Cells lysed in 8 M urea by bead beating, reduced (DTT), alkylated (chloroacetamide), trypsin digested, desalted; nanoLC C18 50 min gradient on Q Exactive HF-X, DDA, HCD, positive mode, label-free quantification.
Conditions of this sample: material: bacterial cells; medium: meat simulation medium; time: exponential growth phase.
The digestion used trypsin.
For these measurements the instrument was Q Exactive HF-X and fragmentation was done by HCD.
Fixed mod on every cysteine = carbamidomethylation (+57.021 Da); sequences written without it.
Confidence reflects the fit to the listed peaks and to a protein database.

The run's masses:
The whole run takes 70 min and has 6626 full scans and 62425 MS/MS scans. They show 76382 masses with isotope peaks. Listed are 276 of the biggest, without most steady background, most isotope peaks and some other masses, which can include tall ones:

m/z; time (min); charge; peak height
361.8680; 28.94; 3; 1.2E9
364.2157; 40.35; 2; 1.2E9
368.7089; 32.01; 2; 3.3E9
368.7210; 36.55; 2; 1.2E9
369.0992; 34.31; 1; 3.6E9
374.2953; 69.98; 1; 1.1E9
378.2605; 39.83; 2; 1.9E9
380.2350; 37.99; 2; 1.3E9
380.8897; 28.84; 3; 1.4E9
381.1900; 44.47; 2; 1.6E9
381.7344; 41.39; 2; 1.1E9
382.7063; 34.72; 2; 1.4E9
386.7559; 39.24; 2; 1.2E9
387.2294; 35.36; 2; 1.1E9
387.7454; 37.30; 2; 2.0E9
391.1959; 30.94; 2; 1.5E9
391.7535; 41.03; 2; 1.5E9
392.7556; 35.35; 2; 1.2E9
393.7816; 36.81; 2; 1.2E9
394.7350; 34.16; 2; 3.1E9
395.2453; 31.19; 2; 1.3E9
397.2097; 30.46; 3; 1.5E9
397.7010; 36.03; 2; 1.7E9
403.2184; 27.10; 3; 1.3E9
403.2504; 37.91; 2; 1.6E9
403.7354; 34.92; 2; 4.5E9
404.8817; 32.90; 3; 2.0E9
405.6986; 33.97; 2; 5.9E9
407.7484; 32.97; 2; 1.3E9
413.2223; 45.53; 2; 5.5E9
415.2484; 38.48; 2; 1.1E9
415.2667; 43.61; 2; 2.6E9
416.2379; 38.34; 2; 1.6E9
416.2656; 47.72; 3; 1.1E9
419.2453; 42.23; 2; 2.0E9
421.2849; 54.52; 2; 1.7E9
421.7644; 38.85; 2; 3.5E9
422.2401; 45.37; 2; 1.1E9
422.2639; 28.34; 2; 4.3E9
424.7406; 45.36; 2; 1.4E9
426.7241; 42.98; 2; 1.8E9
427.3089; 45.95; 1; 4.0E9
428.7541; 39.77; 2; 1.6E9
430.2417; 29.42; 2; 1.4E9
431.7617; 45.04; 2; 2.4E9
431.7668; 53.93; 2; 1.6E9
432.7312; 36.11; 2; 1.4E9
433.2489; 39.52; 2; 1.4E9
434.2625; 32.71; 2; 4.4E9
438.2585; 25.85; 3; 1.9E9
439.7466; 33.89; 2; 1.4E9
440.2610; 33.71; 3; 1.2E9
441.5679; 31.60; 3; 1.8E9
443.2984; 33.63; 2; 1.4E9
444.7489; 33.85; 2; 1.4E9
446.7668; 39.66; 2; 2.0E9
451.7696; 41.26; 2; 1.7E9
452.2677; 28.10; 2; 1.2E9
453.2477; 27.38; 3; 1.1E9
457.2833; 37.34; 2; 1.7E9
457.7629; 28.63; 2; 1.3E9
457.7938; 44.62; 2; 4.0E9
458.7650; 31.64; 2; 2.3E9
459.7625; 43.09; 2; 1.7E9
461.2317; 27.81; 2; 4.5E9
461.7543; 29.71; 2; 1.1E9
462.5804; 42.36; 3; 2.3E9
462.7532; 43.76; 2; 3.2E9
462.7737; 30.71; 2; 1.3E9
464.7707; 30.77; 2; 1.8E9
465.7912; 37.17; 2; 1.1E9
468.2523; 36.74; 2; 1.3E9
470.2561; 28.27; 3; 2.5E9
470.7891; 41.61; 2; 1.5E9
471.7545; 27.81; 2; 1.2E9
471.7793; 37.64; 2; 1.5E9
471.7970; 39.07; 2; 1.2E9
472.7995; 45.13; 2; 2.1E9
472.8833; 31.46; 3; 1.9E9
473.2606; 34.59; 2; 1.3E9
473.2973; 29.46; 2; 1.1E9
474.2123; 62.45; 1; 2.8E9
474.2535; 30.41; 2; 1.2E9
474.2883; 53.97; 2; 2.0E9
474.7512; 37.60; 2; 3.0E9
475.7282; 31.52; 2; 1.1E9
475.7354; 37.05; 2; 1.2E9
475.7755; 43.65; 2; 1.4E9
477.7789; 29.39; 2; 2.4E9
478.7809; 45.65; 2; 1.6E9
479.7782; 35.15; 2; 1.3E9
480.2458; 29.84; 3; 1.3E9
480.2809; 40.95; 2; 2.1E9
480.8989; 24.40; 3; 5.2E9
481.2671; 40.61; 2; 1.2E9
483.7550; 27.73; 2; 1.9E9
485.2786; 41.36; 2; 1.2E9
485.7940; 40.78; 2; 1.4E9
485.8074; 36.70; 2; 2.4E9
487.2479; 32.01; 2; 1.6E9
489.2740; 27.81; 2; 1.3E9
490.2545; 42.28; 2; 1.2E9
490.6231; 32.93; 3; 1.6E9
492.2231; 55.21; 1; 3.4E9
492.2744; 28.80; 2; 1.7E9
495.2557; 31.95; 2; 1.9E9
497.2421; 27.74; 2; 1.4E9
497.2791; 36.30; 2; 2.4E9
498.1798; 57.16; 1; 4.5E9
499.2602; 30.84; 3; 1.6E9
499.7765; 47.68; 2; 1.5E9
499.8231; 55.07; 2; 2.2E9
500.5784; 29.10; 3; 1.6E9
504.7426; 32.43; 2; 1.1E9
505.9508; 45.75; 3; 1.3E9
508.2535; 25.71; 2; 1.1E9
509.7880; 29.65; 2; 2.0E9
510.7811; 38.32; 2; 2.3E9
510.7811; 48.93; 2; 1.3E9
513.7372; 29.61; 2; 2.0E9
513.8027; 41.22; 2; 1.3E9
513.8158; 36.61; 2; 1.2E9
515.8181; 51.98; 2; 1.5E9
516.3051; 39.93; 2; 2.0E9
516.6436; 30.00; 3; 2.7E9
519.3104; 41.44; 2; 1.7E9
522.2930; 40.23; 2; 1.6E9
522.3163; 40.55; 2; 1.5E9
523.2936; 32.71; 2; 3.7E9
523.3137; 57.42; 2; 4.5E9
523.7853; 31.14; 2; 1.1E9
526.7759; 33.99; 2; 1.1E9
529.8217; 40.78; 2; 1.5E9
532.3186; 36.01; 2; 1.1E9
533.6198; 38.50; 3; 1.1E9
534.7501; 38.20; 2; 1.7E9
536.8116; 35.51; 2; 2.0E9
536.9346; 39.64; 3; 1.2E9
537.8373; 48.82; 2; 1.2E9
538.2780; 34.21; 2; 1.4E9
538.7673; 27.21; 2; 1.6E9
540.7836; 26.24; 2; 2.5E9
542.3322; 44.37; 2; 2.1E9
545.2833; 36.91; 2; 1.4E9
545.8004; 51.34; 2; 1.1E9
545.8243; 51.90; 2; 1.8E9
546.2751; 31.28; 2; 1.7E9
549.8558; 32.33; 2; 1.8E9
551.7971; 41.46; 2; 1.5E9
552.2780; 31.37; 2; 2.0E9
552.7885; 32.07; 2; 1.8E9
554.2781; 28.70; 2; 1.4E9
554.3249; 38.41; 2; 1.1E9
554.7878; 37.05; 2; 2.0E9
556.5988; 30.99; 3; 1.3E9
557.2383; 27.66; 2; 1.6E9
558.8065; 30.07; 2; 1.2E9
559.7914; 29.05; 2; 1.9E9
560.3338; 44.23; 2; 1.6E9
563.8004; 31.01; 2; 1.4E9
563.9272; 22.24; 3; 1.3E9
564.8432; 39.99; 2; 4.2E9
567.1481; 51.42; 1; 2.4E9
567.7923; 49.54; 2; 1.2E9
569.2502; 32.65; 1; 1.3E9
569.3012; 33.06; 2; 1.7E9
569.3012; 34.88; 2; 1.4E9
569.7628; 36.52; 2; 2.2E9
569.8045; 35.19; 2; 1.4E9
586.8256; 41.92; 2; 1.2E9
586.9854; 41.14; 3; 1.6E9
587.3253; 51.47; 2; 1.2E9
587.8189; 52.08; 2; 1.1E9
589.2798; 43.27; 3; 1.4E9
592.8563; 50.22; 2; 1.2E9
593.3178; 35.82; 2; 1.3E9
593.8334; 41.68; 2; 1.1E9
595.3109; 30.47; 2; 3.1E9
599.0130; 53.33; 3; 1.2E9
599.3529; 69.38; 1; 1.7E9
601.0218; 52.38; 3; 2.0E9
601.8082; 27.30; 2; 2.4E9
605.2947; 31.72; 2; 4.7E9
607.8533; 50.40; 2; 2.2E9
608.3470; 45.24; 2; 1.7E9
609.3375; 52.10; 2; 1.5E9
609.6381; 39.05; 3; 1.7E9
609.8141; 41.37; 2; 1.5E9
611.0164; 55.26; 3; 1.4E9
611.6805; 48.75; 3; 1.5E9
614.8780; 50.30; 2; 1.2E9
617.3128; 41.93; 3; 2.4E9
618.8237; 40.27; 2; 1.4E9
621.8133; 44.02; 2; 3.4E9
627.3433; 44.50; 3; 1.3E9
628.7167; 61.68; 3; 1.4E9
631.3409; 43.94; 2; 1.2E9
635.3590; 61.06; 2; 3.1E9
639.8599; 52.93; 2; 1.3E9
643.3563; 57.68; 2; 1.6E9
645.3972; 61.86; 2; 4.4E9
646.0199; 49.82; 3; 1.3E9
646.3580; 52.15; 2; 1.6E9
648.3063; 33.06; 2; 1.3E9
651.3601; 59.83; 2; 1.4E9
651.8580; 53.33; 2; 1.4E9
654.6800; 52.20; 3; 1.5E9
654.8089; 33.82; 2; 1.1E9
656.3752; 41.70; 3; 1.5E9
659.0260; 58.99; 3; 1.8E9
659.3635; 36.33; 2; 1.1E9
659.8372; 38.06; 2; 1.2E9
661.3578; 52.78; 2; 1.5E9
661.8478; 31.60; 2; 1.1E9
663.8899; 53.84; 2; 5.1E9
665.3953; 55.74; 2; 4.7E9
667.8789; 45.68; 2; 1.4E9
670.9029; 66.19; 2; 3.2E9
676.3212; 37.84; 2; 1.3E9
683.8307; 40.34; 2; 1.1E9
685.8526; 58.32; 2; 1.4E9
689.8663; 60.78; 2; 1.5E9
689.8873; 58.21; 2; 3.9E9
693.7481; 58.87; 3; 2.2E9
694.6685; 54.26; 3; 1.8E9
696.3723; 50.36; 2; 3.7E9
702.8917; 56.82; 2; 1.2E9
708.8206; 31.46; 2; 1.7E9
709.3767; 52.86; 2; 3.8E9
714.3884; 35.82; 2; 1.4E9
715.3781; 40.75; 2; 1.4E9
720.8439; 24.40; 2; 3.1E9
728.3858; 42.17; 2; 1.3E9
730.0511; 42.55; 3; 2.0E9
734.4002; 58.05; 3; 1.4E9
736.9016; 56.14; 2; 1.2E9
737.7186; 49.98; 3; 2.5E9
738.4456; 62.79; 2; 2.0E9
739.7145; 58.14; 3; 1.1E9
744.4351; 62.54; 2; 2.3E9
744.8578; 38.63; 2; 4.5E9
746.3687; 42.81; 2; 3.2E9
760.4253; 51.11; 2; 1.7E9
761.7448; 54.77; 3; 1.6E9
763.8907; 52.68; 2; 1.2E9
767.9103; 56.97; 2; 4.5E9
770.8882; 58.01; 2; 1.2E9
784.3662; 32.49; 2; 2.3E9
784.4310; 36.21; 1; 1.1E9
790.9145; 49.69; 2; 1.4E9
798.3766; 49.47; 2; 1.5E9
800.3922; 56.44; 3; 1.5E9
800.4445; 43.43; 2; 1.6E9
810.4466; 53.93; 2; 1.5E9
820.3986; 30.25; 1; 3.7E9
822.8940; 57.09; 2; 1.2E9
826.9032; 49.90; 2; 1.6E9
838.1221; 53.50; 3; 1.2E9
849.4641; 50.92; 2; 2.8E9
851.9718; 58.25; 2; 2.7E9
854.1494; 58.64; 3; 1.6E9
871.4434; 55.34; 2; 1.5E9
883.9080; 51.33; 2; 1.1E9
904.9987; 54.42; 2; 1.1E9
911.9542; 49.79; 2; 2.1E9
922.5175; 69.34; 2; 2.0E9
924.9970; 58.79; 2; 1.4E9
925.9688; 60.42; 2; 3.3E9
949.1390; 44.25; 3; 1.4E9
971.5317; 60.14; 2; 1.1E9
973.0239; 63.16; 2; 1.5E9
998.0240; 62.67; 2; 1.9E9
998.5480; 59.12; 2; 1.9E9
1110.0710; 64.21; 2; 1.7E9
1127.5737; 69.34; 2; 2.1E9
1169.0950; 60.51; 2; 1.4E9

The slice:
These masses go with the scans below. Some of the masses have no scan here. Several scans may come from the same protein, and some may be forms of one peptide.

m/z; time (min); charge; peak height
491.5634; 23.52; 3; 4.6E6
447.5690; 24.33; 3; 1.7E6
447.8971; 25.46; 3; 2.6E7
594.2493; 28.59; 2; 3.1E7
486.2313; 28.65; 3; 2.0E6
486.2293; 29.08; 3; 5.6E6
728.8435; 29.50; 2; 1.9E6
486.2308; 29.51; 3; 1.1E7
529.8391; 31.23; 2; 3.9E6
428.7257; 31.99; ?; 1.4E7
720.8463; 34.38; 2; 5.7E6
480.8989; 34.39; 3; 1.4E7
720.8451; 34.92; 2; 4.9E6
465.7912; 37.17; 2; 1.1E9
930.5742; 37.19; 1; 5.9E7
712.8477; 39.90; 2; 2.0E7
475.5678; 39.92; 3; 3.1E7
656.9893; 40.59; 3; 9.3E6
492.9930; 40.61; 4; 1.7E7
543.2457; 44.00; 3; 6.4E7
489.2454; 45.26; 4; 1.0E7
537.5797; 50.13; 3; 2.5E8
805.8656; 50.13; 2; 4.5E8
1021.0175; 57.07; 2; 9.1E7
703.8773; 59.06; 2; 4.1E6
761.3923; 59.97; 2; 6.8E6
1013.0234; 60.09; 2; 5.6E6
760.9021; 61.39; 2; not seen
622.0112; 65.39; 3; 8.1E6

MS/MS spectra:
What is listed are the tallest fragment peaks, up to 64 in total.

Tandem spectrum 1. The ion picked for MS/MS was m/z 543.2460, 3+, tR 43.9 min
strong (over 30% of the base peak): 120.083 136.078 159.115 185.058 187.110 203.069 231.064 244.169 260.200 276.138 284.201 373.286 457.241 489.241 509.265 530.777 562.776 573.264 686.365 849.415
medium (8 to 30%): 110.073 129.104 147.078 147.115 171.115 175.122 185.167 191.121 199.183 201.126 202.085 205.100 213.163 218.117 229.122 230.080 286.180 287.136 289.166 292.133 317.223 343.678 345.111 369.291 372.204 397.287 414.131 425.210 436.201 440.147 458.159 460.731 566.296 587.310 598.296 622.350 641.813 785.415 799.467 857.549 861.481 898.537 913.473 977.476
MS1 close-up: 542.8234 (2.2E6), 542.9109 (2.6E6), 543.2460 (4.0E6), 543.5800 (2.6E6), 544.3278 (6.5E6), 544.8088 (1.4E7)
Best match: DDNSAFGAYLHM(+15.99)GGR selected as M+1 (99%)
Protein: Elongation factor Ts (tsf, A0AAW9JZS4)
Fragment matches: 175.122 = y1, 289.166 = y3, 436.201 = y4, 573.264 = y5, 287.136 = y5++, 343.678 = y6++, 849.415 = y7, 425.210 = y7++, 460.731 = y8++, 977.476 = y9, 489.241 = y9++, 562.776 = y10++, 598.296 = y11++, 641.813 = y12++, 231.064 = b2, 345.111 = b3, 372.204 = y4-CH4SO, 509.265 = y5-CH4SO, 622.350 = y6-CH4SO, 785.415 = y7-CH4SO, 913.473 = y9-CH4SO, 457.241 = y9-CH4SO++, 530.777 = y10-CH4SO++, 566.296 = y11-CH4SO++, 414.131 = b4-H2O, 203.069 = a2, 276.138 = internal AFG, 292.133 = internal GAY, 110.073 = imm. H, 120.083 = imm. F, 136.078 = imm. Y

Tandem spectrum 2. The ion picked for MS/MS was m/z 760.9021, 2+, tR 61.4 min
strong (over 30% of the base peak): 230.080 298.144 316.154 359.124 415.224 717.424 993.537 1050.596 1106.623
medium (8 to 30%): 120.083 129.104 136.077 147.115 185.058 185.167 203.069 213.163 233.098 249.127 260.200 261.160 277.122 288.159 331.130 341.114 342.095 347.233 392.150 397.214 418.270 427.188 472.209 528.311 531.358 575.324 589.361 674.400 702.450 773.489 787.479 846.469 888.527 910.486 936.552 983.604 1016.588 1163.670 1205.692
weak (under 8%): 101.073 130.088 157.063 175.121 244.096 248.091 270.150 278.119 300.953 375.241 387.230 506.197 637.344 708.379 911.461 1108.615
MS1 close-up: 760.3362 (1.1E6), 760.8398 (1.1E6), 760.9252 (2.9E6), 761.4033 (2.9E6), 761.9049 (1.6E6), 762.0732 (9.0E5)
Best match: NDQFQTLVAEVTR (90%)
Protein: Elongation factor Ts (tsf, A0AAW9JZS4)
Fragment matches: 175.121 = y1, 375.241 = y3, 575.324 = y5, 674.400 = y6, 787.479 = y7, 888.527 = y8, 1016.588 = y9, 230.080 = b2, 341.114 = b3-NH3, 101.073 = imm. Q, 120.083 = imm. F
Looks chimeric with: DSIVIFEGELASLK/2 at m/z 760.92, with 147.115 = y1, 203.069 = b2, 260.200 = y2, 316.154 = b3, 347.233 = y3, 415.224 = b4, 418.270 = y4, 528.311 = b5, 531.358 = y5, 717.424 = y7, 846.469 = y8, 993.537 = y9, 1106.623 = y10, 1205.692 = y11

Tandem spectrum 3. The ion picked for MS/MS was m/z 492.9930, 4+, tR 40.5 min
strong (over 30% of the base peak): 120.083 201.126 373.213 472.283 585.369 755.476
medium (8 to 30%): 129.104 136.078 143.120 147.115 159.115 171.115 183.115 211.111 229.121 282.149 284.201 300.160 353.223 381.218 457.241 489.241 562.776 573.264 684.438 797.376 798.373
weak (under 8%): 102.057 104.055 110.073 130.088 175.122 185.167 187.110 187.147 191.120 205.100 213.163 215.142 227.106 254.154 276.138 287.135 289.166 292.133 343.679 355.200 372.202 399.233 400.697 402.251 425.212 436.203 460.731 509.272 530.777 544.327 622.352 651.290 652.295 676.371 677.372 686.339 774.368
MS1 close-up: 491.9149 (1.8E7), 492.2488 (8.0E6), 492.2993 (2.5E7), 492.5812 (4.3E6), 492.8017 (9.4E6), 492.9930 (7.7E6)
Best match: LTKDDNSAFGAYLHM(+15.99)GGR (99%)
Protein: Elongation factor Ts (tsf, A0AAW9JZS4)
Fragment matches: 175.122 = y1, 289.166 = y3, 436.203 = y4, 573.264 = y5, 287.135 = y5++, 343.679 = y6++, 425.212 = y7++, 460.731 = y8++, 489.241 = y9++, 562.776 = y10++, 215.142 = b2, 774.368 = b7, 372.202 = y4-CH4SO, 622.352 = y6-CH4SO, 457.241 = y9-CH4SO++, 530.777 = y10-CH4SO++, 187.147 = a2, 104.055 = imm. M, 110.073 = imm. H, 120.083 = imm. F, 136.078 = imm. Y
Looks chimeric with: EVAVIVPEK/2 at m/z 492.30, with 147.115 = y1, 229.121 = b2, 300.160 = b3, 373.213 = y3, 472.283 = y4, 585.369 = y5, 684.438 = y6, 755.476 = y7

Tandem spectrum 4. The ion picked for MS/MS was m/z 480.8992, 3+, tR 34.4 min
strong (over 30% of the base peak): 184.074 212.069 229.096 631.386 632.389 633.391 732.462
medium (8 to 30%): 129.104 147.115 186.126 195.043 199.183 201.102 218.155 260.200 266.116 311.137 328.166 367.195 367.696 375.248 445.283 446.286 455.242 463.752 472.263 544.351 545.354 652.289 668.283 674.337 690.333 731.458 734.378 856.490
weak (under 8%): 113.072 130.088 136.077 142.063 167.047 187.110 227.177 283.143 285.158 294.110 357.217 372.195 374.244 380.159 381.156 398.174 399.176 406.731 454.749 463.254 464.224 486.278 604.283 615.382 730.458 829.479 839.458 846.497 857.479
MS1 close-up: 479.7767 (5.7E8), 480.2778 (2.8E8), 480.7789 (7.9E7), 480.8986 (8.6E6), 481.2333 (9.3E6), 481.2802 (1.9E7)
Best match: LRDM(+15.99)TGVGMMDAK (40%) or LRDMTGVGM(+15.99)MDAK (40%) or LRDMTGVGMM(+15.99)DAK (10%)
Protein: Elongation factor Ts (tsf, A0AAW9JZS4)
Fragment matches (top candidate): 147.115 = y1, 464.224 = y4, 652.289 = y6, 690.333 = b6, 130.088 = y1-NH3

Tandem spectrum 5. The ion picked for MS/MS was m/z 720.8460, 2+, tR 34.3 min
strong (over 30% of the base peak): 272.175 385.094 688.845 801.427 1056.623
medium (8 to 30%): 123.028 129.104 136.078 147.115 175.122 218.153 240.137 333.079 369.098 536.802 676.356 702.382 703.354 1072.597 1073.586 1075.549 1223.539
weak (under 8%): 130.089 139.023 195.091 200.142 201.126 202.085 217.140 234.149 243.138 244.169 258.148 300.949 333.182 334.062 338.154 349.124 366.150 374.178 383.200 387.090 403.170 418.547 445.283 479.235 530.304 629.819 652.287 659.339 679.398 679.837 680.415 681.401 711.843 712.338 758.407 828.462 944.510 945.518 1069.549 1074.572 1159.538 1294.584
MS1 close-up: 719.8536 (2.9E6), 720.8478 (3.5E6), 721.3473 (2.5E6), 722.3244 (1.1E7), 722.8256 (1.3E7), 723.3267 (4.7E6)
Best match: LRDM(+15.99)TGVGMMDAK (85%)
Protein: Elongation factor Ts (tsf, A0AAW9JZS4)
Fragment matches: 147.115 = y1, 218.153 = y2, 333.182 = y3, 652.287 = y6, 1223.539 = b11, 1294.584 = b12, 129.104 = y1-H2O, 130.089 = y1-NH3, 200.142 = y2-H2O, 201.126 = y2-NH3, 1159.538 = b11-CH4SO, 688.845 = parent-CH4SO++, 711.843 = parent-H2O++, 712.338 = parent-NH3++

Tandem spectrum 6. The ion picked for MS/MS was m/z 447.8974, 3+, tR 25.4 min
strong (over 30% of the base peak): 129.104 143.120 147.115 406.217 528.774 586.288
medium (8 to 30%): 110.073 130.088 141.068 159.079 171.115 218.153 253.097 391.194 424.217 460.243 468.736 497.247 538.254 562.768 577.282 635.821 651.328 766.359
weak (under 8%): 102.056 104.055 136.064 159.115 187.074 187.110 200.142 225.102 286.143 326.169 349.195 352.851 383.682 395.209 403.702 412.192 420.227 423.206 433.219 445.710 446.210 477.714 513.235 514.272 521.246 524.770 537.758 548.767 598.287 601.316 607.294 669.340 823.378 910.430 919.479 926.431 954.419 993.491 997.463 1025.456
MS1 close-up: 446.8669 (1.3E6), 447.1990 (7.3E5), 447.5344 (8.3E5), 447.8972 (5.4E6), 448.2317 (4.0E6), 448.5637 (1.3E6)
Best match: AVDHLREN(+0.98)GMAK (99%)
Protein: Elongation factor Ts (tsf, A0AAW9JZS4)
Fragment matches: 147.115 = y1, 218.153 = y2, 349.195 = y3, 406.217 = y4, 521.246 = y5, 403.702 = y7++, 919.479 = y8, 460.243 = y8++, 528.774 = y9++, 352.851 = y9+++, 586.288 = y10++, 391.194 = y10+++, 635.821 = y11++, 424.217 = y11+++, 171.115 = b2, 286.143 = b3, 423.206 = b4, 468.736 = b8++, 993.491 = b9, 497.247 = b9++, 562.768 = b10++, 598.287 = b11++, 129.104 = y1-H2O, 130.088 = y1-NH3, 200.142 = y2-H2O, 577.282 = y10-H2O++, 143.120 = a2, 395.209 = a4, 225.102 = internal DH-CO, 253.097 = internal DH, 514.272 = internal LREN(+0.98), 102.056 = imm. E, 104.055 = imm. M, 110.073 = imm. H

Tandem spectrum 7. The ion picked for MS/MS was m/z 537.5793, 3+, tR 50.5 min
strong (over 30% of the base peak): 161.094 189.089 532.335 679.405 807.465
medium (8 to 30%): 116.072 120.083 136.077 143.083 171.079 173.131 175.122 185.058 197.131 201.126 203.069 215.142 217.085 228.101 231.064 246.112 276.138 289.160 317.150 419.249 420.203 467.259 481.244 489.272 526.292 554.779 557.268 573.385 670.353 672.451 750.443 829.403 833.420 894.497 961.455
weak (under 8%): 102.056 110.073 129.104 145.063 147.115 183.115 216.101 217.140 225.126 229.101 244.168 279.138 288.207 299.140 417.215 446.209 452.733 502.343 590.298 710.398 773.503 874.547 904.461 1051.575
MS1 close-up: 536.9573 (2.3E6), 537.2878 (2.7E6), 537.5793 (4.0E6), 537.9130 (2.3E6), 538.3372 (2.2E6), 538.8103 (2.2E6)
Best match: DDNSAFGAYLHMGGR (99%)
Protein: Elongation factor Ts (tsf, A0AAW9JZS4)
Fragment matches: 175.122 = y1, 420.203 = y4, 557.268 = y5, 279.138 = y5++, 670.353 = y6, 833.420 = y7, 417.215 = y7++, 904.461 = y8, 452.733 = y8++, 481.244 = y9++, 554.779 = y10++, 590.298 = y11++, 231.064 = b2, 203.069 = a2, 276.138 = internal AFG, 110.073 = imm. H, 120.083 = imm. F, 136.077 = imm. Y

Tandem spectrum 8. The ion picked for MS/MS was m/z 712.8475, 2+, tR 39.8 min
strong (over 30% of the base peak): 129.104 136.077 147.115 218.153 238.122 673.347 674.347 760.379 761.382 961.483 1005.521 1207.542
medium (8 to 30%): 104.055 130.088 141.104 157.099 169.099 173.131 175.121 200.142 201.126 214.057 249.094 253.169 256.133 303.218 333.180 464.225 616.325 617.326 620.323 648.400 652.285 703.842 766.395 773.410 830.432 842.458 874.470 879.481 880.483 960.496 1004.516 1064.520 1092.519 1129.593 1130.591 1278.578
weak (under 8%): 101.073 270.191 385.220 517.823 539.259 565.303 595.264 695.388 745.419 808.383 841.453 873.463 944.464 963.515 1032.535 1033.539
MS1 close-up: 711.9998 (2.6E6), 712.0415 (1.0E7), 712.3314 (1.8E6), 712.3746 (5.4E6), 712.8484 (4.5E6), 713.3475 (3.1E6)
Relative to scan 5, the neutral mass is about 16.00 Da lighter. The peaks in common include scan 5's y1, y2, y3 and y6. Shifted by that mass: that scan's b11 to 1207.542, b12 to 1278.578.
Best match: LRDMTGVGMMDAK (99%)
Protein: Elongation factor Ts (tsf, A0AAW9JZS4)
Fragment matches: 147.115 = y1, 218.153 = y2, 333.180 = y3, 464.225 = y4, 595.264 = y5, 652.285 = y6, 808.383 = y8, 270.191 = b2, 385.220 = b3, 617.326 = b5, 674.347 = b6, 773.410 = b7, 830.432 = b8, 961.483 = b9, 1092.519 = b10, 1207.542 = b11, 1278.578 = b12, 129.104 = y1-H2O, 130.088 = y1-NH3, 200.142 = y2-H2O, 201.126 = y2-NH3, 253.169 = b2-NH3, 944.464 = b9-NH3, 1064.520 = a10, 703.842 = parent-H2O++, 104.055 = imm. M

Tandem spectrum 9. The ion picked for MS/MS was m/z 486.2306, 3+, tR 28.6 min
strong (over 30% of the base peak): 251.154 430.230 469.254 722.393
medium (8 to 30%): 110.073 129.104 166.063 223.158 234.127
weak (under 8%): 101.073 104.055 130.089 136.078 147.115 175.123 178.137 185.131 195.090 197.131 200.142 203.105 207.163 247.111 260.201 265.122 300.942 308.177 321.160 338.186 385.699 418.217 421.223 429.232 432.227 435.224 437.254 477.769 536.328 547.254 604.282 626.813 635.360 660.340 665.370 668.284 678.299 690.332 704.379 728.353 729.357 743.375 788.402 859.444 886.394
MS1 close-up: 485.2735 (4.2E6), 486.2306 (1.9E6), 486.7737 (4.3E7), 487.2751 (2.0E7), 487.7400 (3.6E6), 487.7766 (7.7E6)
Best match: LRDM(+15.99)TGVGMM(+15.99)DAK (45%) or LRDM(+15.99)TGVGM(+15.99)MDAK (40%)
Protein: Elongation factor Ts (tsf, A0AAW9JZS4)
Fragment matches (top candidate): 147.115 = y1, 668.284 = y6, 690.332 = b6, 130.089 = y1-NH3, 547.254 = y5-CH4SO, 104.055 = imm. M

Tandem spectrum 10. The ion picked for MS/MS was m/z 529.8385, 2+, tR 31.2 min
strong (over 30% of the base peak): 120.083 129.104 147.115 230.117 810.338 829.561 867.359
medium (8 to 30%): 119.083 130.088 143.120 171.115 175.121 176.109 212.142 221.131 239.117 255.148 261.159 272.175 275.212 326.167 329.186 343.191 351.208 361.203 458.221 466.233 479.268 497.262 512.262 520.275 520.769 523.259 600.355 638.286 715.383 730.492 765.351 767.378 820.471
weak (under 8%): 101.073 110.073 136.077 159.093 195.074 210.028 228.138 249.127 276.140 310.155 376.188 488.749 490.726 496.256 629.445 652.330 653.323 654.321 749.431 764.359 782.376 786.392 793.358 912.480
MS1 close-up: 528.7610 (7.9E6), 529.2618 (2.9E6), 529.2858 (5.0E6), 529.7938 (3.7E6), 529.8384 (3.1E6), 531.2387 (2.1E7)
Best match: TQVTAALVKK (99%)
Protein: Elongation factor Ts (tsf, A0AAW9JZS4)
Fragment matches: 147.115 = y1, 275.212 = y2, 629.445 = y6, 730.492 = y7, 829.561 = y8, 230.117 = b2, 329.186 = b3, 129.104 = y1-H2O, 130.088 = y1-NH3, 101.073 = imm. Q

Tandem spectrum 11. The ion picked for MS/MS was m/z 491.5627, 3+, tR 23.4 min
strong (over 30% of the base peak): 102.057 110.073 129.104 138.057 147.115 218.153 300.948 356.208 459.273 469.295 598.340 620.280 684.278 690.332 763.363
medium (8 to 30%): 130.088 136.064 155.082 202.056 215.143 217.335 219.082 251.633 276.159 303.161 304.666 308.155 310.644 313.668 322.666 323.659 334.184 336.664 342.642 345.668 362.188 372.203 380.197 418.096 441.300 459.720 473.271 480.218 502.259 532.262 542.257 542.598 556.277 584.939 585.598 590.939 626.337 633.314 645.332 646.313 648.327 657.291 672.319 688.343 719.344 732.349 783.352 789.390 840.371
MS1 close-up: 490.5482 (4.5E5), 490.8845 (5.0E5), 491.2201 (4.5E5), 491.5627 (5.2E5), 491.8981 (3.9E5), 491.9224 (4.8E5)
Against scan 5, this peptide measures about 31.99 Da heavier. The peaks in common include that scan's y1 and y2. Shifted by that mass: that scan's y6 to 684.278.
Best match: LRDM(+15.99)TGVGM(+31.99)MDAK (55%) or LRDM(+15.99)TGVGMM(+31.99)DAK (30%)
Protein: Elongation factor Ts (tsf, A0AAW9JZS4)
Fragment matches (top candidate): 147.115 = y1, 218.153 = y2, 684.278 = y6, 342.642 = y6++, 783.352 = y7, 840.371 = y8, 532.262 = b4, 633.314 = b5, 690.332 = b6, 345.668 = b6++, 129.104 = y1-H2O, 130.088 = y1-NH3, 308.155 = b5-H2O++, 626.337 = b6-CH4SO, 672.319 = b6-H2O, 336.664 = b6-H2O++

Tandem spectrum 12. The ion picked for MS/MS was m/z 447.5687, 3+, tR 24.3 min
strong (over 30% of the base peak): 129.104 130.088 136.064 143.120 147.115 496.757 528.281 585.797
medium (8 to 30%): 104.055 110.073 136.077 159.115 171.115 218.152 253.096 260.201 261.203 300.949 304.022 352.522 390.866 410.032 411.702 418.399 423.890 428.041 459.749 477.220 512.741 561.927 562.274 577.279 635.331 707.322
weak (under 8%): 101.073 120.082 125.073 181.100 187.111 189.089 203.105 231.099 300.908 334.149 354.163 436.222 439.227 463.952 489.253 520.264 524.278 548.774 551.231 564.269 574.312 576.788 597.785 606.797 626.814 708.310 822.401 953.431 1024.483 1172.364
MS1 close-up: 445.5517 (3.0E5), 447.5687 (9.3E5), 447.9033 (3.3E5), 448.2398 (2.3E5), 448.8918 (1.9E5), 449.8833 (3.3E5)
Relative to scan 6, this peptide measures about 0.99 Da lighter. The peaks in common include that scan's b2, y1 and y2. Shifted by that mass, divided by the ion's charge: that scan's b9++ to 496.757, b10++ to 562.274, y5 to 520.264, y8++ to 459.749, y9++ to 528.281.
Best match: AVDHLRENGMAK (99%)
Protein: Elongation factor Ts (tsf, A0AAW9JZS4)
Fragment matches: 147.115 = y1, 218.152 = y2, 520.264 = y5, 459.749 = y8++, 528.281 = y9++, 352.522 = y9+++, 585.797 = y10++, 390.866 = y10+++, 635.331 = y11++, 423.890 = y11+++, 171.115 = b2, 496.757 = b9++, 562.274 = b10++, 129.104 = y1-H2O, 130.088 = y1-NH3, 576.788 = y10-H2O++, 577.279 = y10-NH3++, 626.814 = y11-NH3++, 143.120 = a2, 253.096 = internal DH, 104.055 = imm. M, 110.073 = imm. H

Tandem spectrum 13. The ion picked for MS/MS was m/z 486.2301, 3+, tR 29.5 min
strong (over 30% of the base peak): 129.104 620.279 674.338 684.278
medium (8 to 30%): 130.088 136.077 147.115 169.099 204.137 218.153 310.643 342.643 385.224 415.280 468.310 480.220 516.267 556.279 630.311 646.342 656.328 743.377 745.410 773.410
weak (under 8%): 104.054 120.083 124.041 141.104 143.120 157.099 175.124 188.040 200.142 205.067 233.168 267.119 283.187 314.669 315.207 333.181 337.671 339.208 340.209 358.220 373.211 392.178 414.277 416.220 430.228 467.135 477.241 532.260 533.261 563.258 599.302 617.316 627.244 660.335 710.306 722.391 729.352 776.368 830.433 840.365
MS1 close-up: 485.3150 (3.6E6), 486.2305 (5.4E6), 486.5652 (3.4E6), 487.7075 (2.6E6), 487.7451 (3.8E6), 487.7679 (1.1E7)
Against scan 5, this peptide measures about 15.99 Da heavier. Recurring here: scan 5's y1, y2 and y3.
Best match: LRDMTGVGM(+15.99)M(+15.99)DAK (99%)
Protein: Elongation factor Ts (tsf, A0AAW9JZS4)
Fragment matches: 147.115 = y1, 218.153 = y2, 333.181 = y3, 480.220 = y4, 684.278 = y6, 342.643 = y6++, 392.178 = y7++, 840.365 = y8, 385.224 = b3, 516.267 = b4, 617.316 = b5, 674.338 = b6, 337.671 = b6++, 773.410 = b7, 830.433 = b8, 129.104 = y1-H2O, 130.088 = y1-NH3, 200.142 = y2-H2O, 416.220 = y4-CH4SO, 563.258 = y5-CH4SO, 620.279 = y6-CH4SO, 310.643 = y6-CH4SO++, 776.368 = y8-CH4SO, 599.302 = b5-H2O, 656.328 = b6-H2O, 646.342 = a6, 745.410 = a7, 157.099 = internal GV, 205.067 = internal GM(+15.99), 467.135 = internal GM(+15.99)M(+15.99)D, 104.054 = imm. M

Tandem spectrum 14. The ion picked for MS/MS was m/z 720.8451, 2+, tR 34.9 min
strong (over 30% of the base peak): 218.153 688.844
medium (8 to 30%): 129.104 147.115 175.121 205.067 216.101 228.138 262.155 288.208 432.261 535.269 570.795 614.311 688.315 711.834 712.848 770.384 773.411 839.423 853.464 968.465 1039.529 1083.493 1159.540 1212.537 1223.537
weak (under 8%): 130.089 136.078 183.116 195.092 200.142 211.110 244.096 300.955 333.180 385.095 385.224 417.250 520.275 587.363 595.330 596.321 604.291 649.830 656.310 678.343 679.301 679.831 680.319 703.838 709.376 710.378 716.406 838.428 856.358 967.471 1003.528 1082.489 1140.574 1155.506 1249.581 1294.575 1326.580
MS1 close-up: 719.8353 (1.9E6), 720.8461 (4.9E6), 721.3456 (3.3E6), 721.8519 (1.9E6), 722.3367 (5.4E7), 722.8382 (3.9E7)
The same precursor as scan 5. A modification may sit on another residue here, which would move the fragments between the two sites. The peaks in common include scan 5's b11, b12, y1, y2 and y3.
Best match: LRDMTGVGM(+15.99)MDAK (55%) or LRDMTGVGMM(+15.99)DAK (30%)
Protein: Elongation factor Ts (tsf, A0AAW9JZS4)
Fragment matches (top candidate): 147.115 = y1, 218.153 = y2, 333.180 = y3, 385.224 = b3, 773.411 = b7, 1223.537 = b11, 1294.575 = b12, 129.104 = y1-H2O, 130.089 = y1-NH3, 200.142 = y2-H2O, 1159.540 = b11-CH4SO, 688.844 = parent-CH4SO++, 711.834 = parent-H2O++
Looks chimeric with: INEDEENYGISR/2 at m/z 719.83, with 175.121 = y1, 228.138 = b2, 262.155 = y2, 432.261 = y4, 595.330 = y5, 709.376 = y6, 1082.489 = y9

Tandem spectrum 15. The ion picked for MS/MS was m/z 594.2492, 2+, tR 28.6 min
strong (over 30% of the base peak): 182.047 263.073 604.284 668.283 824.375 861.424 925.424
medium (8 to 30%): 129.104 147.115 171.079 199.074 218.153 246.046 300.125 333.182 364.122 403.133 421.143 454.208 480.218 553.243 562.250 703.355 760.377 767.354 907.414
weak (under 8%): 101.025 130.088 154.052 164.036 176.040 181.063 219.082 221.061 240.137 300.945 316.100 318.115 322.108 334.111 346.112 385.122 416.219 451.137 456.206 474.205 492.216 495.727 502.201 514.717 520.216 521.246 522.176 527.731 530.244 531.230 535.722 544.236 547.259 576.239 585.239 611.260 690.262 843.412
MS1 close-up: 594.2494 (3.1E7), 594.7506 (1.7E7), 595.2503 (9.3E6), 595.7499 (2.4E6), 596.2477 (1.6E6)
Relative to scan 5, this peptide measures about 253.19 Da lighter. The peaks in common include scan 5's y1, y2 and y3.
Best match: DM(+15.99)TGVGMM(+15.99)DAK (98%)
Protein: Elongation factor Ts (tsf, A0AAW9JZS4)
Fragment matches: 147.115 = y1, 218.153 = y2, 333.182 = y3, 480.218 = y4, 611.260 = y5, 668.283 = y6, 767.354 = y7, 824.375 = y8, 925.424 = y9, 263.073 = b2, 364.122 = b3, 421.143 = b4, 520.216 = b5, 129.104 = y1-H2O, 130.088 = y1-NH3, 416.219 = y4-CH4SO, 547.259 = y5-CH4SO, 604.284 = y6-CH4SO, 703.355 = y7-CH4SO, 760.377 = y8-CH4SO, 861.424 = y9-CH4SO, 907.414 = y9-H2O, 454.208 = y9-H2O++, 527.731 = y10-H2O++, 199.074 = b2-CH4SO, 300.125 = b3-CH4SO, 346.112 = b3-H2O, 403.133 = b4-H2O, 502.201 = b5-H2O, 690.262 = b7-H2O, 492.216 = a5, 562.250 = parent-CH4SO++, 585.239 = parent-H2O++, 334.111 = internal M(+15.99)DA, 451.137 = internal GMM(+15.99)D

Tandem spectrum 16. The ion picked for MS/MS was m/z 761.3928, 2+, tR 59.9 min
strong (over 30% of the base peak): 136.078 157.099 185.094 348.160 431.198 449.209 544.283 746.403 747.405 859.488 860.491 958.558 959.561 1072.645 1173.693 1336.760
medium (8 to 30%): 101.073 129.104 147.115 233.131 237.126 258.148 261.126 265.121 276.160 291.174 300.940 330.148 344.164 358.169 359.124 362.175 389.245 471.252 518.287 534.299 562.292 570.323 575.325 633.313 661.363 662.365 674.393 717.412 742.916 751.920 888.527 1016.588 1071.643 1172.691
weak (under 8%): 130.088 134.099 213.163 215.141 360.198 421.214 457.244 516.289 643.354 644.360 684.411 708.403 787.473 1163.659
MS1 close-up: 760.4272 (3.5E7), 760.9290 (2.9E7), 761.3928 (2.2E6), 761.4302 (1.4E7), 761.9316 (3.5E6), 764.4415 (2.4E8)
Against scan 2, this peptide measures about 0.98 Da heavier. The peaks in common include that scan's y5, y6, y7, y8 and y9.
Best match: N(+0.98)DQFQTLVAEVTR (75%) or NDQ(+0.98)FQTLVAEVTR (10%)
Protein: Elongation factor Ts (tsf, A0AAW9JZS4)
Fragment matches (top candidate): 575.325 = y5, 674.393 = y6, 787.473 = y7, 888.527 = y8, 1016.588 = y9, 1163.659 = y10, 359.124 = b3, 101.073 = imm. Q

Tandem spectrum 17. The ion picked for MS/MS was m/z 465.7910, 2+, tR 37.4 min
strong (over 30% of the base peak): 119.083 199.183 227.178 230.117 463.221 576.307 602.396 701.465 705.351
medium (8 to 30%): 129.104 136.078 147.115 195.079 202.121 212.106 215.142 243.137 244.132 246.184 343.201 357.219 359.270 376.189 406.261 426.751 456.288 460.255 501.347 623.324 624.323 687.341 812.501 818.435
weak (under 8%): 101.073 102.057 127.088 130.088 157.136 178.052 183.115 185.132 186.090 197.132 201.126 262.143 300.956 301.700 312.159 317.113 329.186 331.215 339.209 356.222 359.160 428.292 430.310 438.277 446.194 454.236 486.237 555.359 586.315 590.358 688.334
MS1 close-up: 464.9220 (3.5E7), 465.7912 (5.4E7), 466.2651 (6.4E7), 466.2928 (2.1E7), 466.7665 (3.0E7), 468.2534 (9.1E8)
Against scan 10, the neutral mass is about 128.09 Da lighter. The peaks in common include that scan's b2, b3 and y1. Moved by the same mass: that scan's y6 to 501.347 (y5 here), y7 to 602.396 (y6 here), y8 to 701.465 (y7 here).
Best match: TQVTAALVK (99%)
Protein: Elongation factor Ts (tsf, A0AAW9JZS4)
Fragment matches: 147.115 = y1, 246.184 = y2, 359.270 = y3, 430.310 = y4, 501.347 = y5, 602.396 = y6, 301.700 = y6++, 701.465 = y7, 230.117 = b2, 329.186 = b3, 129.104 = y1-H2O, 130.088 = y1-NH3, 812.501 = y8-NH3, 406.261 = y8-H2O++, 212.106 = b2-H2O, 312.159 = b3-NH3, 202.121 = a2, 244.132 = internal TAA, 343.201 = internal VTAA, 357.219 = internal TAAL, 101.073 = imm. Q
Looks chimeric with: KNQDVALYEVGR/3 at m/z 464.59, with 331.215 = y3, 460.255 = y4, 486.237 = b4, 623.324 = y5

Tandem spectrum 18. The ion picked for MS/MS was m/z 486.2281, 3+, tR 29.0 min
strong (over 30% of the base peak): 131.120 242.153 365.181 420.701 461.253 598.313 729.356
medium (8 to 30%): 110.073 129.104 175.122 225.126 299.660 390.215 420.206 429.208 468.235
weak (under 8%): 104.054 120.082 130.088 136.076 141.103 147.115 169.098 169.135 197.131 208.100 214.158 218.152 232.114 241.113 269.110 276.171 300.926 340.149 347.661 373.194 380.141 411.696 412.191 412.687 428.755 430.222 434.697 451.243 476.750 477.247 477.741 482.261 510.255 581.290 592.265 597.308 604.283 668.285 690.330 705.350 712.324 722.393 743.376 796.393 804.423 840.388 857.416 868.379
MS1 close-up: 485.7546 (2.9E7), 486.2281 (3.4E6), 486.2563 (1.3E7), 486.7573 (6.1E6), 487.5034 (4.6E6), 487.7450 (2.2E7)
Against scan 5, this peptide measures about 15.99 Da heavier. The peaks in common include that scan's y1 and y2. Moved by the same mass: that scan's y6 to 668.285.
Best match: LRDM(+15.99)TGVGMM(+15.99)DAK (60%) or LRDM(+15.99)TGVGM(+15.99)MDAK (30%)
Protein: Elongation factor Ts (tsf, A0AAW9JZS4)
Fragment matches (top candidate): 147.115 = y1, 218.152 = y2, 668.285 = y6, 412.687 = y8++, 690.330 = b6, 129.104 = y1-H2O, 130.088 = y1-NH3, 604.283 = y6-CH4SO, 104.054 = imm. M

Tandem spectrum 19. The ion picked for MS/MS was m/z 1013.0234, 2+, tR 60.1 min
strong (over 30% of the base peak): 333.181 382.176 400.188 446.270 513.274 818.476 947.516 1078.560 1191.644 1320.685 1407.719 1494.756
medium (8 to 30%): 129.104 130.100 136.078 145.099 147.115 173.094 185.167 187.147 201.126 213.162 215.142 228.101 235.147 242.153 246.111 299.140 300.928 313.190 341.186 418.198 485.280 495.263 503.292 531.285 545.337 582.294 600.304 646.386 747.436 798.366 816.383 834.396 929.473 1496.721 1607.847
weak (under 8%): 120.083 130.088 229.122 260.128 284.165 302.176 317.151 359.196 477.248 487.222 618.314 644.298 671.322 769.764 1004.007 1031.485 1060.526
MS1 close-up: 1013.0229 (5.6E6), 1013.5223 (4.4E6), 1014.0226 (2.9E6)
Best match: TASGTISSEIMEATTVIGEK (99%)
Protein: Elongation factor Ts (tsf, A0AAW9JZS4)
Fragment matches: 147.115 = y1, 333.181 = y3, 446.270 = y4, 545.337 = y5, 646.386 = y6, 747.436 = y7, 818.476 = y8, 947.516 = y9, 1078.560 = y10, 1191.644 = y11, 1320.685 = y12, 1407.719 = y13, 1494.756 = y14, 1607.847 = y15, 173.094 = b2, 260.128 = b3, 317.151 = b4, 418.198 = b5, 531.285 = b6, 618.314 = b7, 834.396 = b9, 129.104 = y1-H2O, 130.088 = y1-NH3, 299.140 = b4-H2O, 400.188 = b5-H2O, 513.274 = b6-H2O, 600.304 = b7-H2O, 816.383 = b9-H2O, 929.473 = b10-H2O, 145.099 = a2, 503.292 = a6, 1004.007 = parent-H2O++, 185.167 = internal VI-CO, 187.147 = internal TI-CO, 201.126 = internal IS, 213.162 = internal VI, 215.142 = internal TI, 228.101 = internal SGT-H2O, 246.111 = internal SGT, 284.165 = internal TIS-H2O, 302.176 = internal TIS, 359.196 = internal SGTI

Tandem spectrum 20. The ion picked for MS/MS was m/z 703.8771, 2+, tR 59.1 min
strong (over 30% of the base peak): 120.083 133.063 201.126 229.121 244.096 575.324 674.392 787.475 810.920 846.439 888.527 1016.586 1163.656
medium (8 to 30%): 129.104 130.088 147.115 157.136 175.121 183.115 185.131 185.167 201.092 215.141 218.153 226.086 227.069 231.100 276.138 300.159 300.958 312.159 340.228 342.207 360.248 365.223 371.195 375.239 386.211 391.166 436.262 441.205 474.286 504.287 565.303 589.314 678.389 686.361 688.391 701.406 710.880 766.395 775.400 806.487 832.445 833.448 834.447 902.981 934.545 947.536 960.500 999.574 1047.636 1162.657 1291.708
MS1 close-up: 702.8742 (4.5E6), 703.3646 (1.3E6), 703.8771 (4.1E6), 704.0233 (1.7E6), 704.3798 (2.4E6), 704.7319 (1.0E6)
Against scan 2, this peptide measures about 114.05 Da lighter. Recurring here: scan 2's y1, y3, y5, y6, y7, y8 and y9.
Best match: DQFQTLVAEVTR (99%)
Protein: Elongation factor Ts (tsf, A0AAW9JZS4)
Fragment matches: 175.121 = y1, 375.239 = y3, 504.287 = y4, 575.324 = y5, 674.392 = y6, 787.475 = y7, 888.527 = y8, 1016.586 = y9, 1163.656 = y10, 1291.708 = y11, 244.096 = b2, 391.166 = b3, 226.086 = b2-H2O, 227.069 = b2-NH3, 300.159 = internal VAE, 120.083 = imm. F

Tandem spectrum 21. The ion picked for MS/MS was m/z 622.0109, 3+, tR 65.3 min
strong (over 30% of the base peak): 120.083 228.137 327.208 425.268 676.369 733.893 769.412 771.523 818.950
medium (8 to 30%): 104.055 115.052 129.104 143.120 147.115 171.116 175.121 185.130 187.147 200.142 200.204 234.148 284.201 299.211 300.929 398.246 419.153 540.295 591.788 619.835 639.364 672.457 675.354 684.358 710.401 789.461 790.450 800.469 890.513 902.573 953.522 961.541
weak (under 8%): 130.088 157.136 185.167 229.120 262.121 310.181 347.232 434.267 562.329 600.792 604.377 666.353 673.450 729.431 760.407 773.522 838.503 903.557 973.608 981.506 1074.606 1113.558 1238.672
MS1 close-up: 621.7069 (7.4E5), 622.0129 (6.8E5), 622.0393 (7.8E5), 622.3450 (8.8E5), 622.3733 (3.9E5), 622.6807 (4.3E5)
Best match: (+43.01)-ALVAVEGDIDKAVDHLR (85%)
Protein: Elongation factor Ts (tsf, A0AAW9JZS4)
Fragment matches: 175.121 = y1, 425.268 = y3, 540.295 = y4, 639.364 = y5, 710.401 = y6, 838.503 = y7, 953.522 = y8, 1238.672 = y11, 619.835 = y11++, 684.358 = y12++, 733.893 = y13++, 769.412 = y14++, 818.950 = y15++, 115.052 = b1, 228.137 = b2, 327.208 = b3, 398.246 = b4, 675.354 = y12-H2O++, 760.407 = y14-H2O++, 200.142 = a2, 299.211 = a3, 143.120 = internal VA-CO, 171.116 = internal VA, 229.120 = internal VE, 284.201 = internal LVA

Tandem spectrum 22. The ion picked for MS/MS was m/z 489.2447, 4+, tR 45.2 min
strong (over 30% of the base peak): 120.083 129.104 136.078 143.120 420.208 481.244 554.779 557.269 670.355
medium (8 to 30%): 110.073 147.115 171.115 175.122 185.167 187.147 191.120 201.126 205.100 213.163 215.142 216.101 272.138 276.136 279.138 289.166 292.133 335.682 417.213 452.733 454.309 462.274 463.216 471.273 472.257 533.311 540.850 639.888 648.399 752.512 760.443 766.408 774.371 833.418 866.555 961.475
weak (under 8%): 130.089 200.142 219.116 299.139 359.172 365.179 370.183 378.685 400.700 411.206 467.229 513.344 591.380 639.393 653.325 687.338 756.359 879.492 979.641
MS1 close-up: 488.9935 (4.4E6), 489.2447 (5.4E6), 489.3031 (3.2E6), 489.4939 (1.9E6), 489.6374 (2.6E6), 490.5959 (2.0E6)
Best match: LTKDDNSAFGAYLHMGGR selected as M+1 (99%)
Protein: Elongation factor Ts (tsf, A0AAW9JZS4)
Fragment matches: 175.122 = y1, 289.166 = y3, 420.208 = y4, 557.269 = y5, 279.138 = y5++, 670.355 = y6, 335.682 = y6++, 833.418 = y7, 417.213 = y7++, 452.733 = y8++, 961.475 = y9, 481.244 = y9++, 554.779 = y10++, 215.142 = b2, 687.338 = b6, 774.371 = b7, 272.138 = y3-NH3, 653.325 = y6-NH3, 756.359 = b7-H2O, 378.685 = b7-H2O++, 187.147 = a2, 191.120 = internal AF-CO, 205.100 = internal FG, 219.116 = internal AF, 276.136 = internal AFG, 292.133 = internal GAY, 110.073 = imm. H, 120.083 = imm. F, 136.078 = imm. Y

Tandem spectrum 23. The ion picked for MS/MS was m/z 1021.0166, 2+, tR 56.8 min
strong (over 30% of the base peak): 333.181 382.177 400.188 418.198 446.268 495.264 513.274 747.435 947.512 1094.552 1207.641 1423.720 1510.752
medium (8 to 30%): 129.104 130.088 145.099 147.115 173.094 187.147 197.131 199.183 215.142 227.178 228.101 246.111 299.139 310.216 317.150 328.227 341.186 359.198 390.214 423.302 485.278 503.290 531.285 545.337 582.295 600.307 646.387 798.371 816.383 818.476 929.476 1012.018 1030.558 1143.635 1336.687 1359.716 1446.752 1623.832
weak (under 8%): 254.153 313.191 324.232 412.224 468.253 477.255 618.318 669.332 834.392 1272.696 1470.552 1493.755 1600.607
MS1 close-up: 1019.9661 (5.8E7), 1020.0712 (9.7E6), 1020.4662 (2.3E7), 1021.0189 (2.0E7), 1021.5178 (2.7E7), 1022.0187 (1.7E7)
Against scan 19, this peptide measures about 15.99 Da heavier. Shared peaks include that scan's y1, y3, y4, y5, y6, y7, y8 and y9. Shifted by that mass: scan 19's y10 to 1094.552, y11 to 1207.641, y12 to 1336.687, y13 to 1423.720, y14 to 1510.752.
Best match: TASGTISSEIM(+15.99)EATTVIGEK (99%)
Protein: Elongation factor Ts (tsf, A0AAW9JZS4)
Fragment matches: 147.115 = y1, 333.181 = y3, 446.268 = y4, 545.337 = y5, 646.387 = y6, 747.435 = y7, 818.476 = y8, 947.512 = y9, 1094.552 = y10, 1207.641 = y11, 1336.687 = y12, 1423.720 = y13, 1510.752 = y14, 1623.832 = y15, 173.094 = b2, 317.150 = b4, 418.198 = b5, 531.285 = b6, 618.318 = b7, 834.392 = b9, 129.104 = y1-H2O, 130.088 = y1-NH3, 1030.558 = y10-CH4SO, 1143.635 = y11-CH4SO, 1359.716 = y13-CH4SO, 1446.752 = y14-CH4SO, 299.139 = b4-H2O, 400.188 = b5-H2O, 513.274 = b6-H2O, 600.307 = b7-H2O, 816.383 = b9-H2O, 929.476 = b10-H2O, 145.099 = a2, 503.290 = a6, 1012.018 = parent-H2O++, 187.147 = internal TI-CO, 197.131 = internal TI-H2O, 215.142 = internal TI, 228.101 = internal SGT-H2O, 246.111 = internal SGT, 359.198 = internal SGTI

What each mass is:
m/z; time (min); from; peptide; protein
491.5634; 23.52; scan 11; LRDM(+15.99)TGVGM(+31.99)MDAK (site uncertain); tsf
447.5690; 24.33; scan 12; AVDHLRENGMAK; tsf
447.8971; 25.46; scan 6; AVDHLREN(+0.98)GMAK; tsf
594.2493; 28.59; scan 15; DM(+15.99)TGVGMM(+15.99)DAK; tsf
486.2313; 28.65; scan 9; LRDM(+15.99)TGVGMM(+15.99)DAK (site uncertain); tsf
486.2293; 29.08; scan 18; LRDM(+15.99)TGVGMM(+15.99)DAK (site uncertain); tsf
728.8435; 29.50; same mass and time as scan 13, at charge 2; LRDMTGVGM(+15.99)M(+15.99)DAK; tsf
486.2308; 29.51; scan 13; LRDMTGVGM(+15.99)M(+15.99)DAK; tsf
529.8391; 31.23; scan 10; TQVTAALVKK; tsf
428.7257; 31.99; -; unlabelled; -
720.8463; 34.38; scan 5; LRDM(+15.99)TGVGMMDAK; tsf
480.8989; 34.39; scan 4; LRDM(+15.99)TGVGMMDAK (site uncertain); tsf
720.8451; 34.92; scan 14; LRDMTGVGM(+15.99)MDAK (site uncertain); tsf
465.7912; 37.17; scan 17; TQVTAALVK; tsf
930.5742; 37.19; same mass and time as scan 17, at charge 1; TQVTAALVK; tsf
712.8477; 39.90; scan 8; LRDMTGVGMMDAK; tsf
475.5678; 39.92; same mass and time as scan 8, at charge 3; LRDMTGVGMMDAK; tsf
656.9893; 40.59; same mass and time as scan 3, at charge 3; LTKDDNSAFGAYLHM(+15.99)GGR; tsf
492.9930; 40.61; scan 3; LTKDDNSAFGAYLHM(+15.99)GGR; tsf
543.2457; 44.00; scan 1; DDNSAFGAYLHM(+15.99)GGR selected as M+1; tsf
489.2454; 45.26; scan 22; LTKDDNSAFGAYLHMGGR selected as M+1; tsf
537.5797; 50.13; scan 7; DDNSAFGAYLHMGGR; tsf
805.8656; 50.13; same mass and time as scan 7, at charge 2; DDNSAFGAYLHMGGR; tsf
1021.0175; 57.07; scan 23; TASGTISSEIM(+15.99)EATTVIGEK; tsf
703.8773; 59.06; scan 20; DQFQTLVAEVTR; tsf
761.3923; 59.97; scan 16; N(+0.98)DQFQTLVAEVTR (site uncertain); tsf
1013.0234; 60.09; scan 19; TASGTISSEIMEATTVIGEK; tsf
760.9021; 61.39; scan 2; NDQFQTLVAEVTR; tsf
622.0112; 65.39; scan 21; (+43.01)-ALVAVEGDIDKAVDHLR; tsf

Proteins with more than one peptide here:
- Scans 1, 2, 3, 4, 5, 6, 7, 8, 9, 10, 11, 12, 13, 14, 15, 16, 17, 18, 19, 20, 21, 22 and 23: 11 peptides of Elongation factor Ts (tsf, A0AAW9JZS4). These scans cover residues 2-24, 26-48, 86-98, 116-135 and 144-161 of its 293 residues.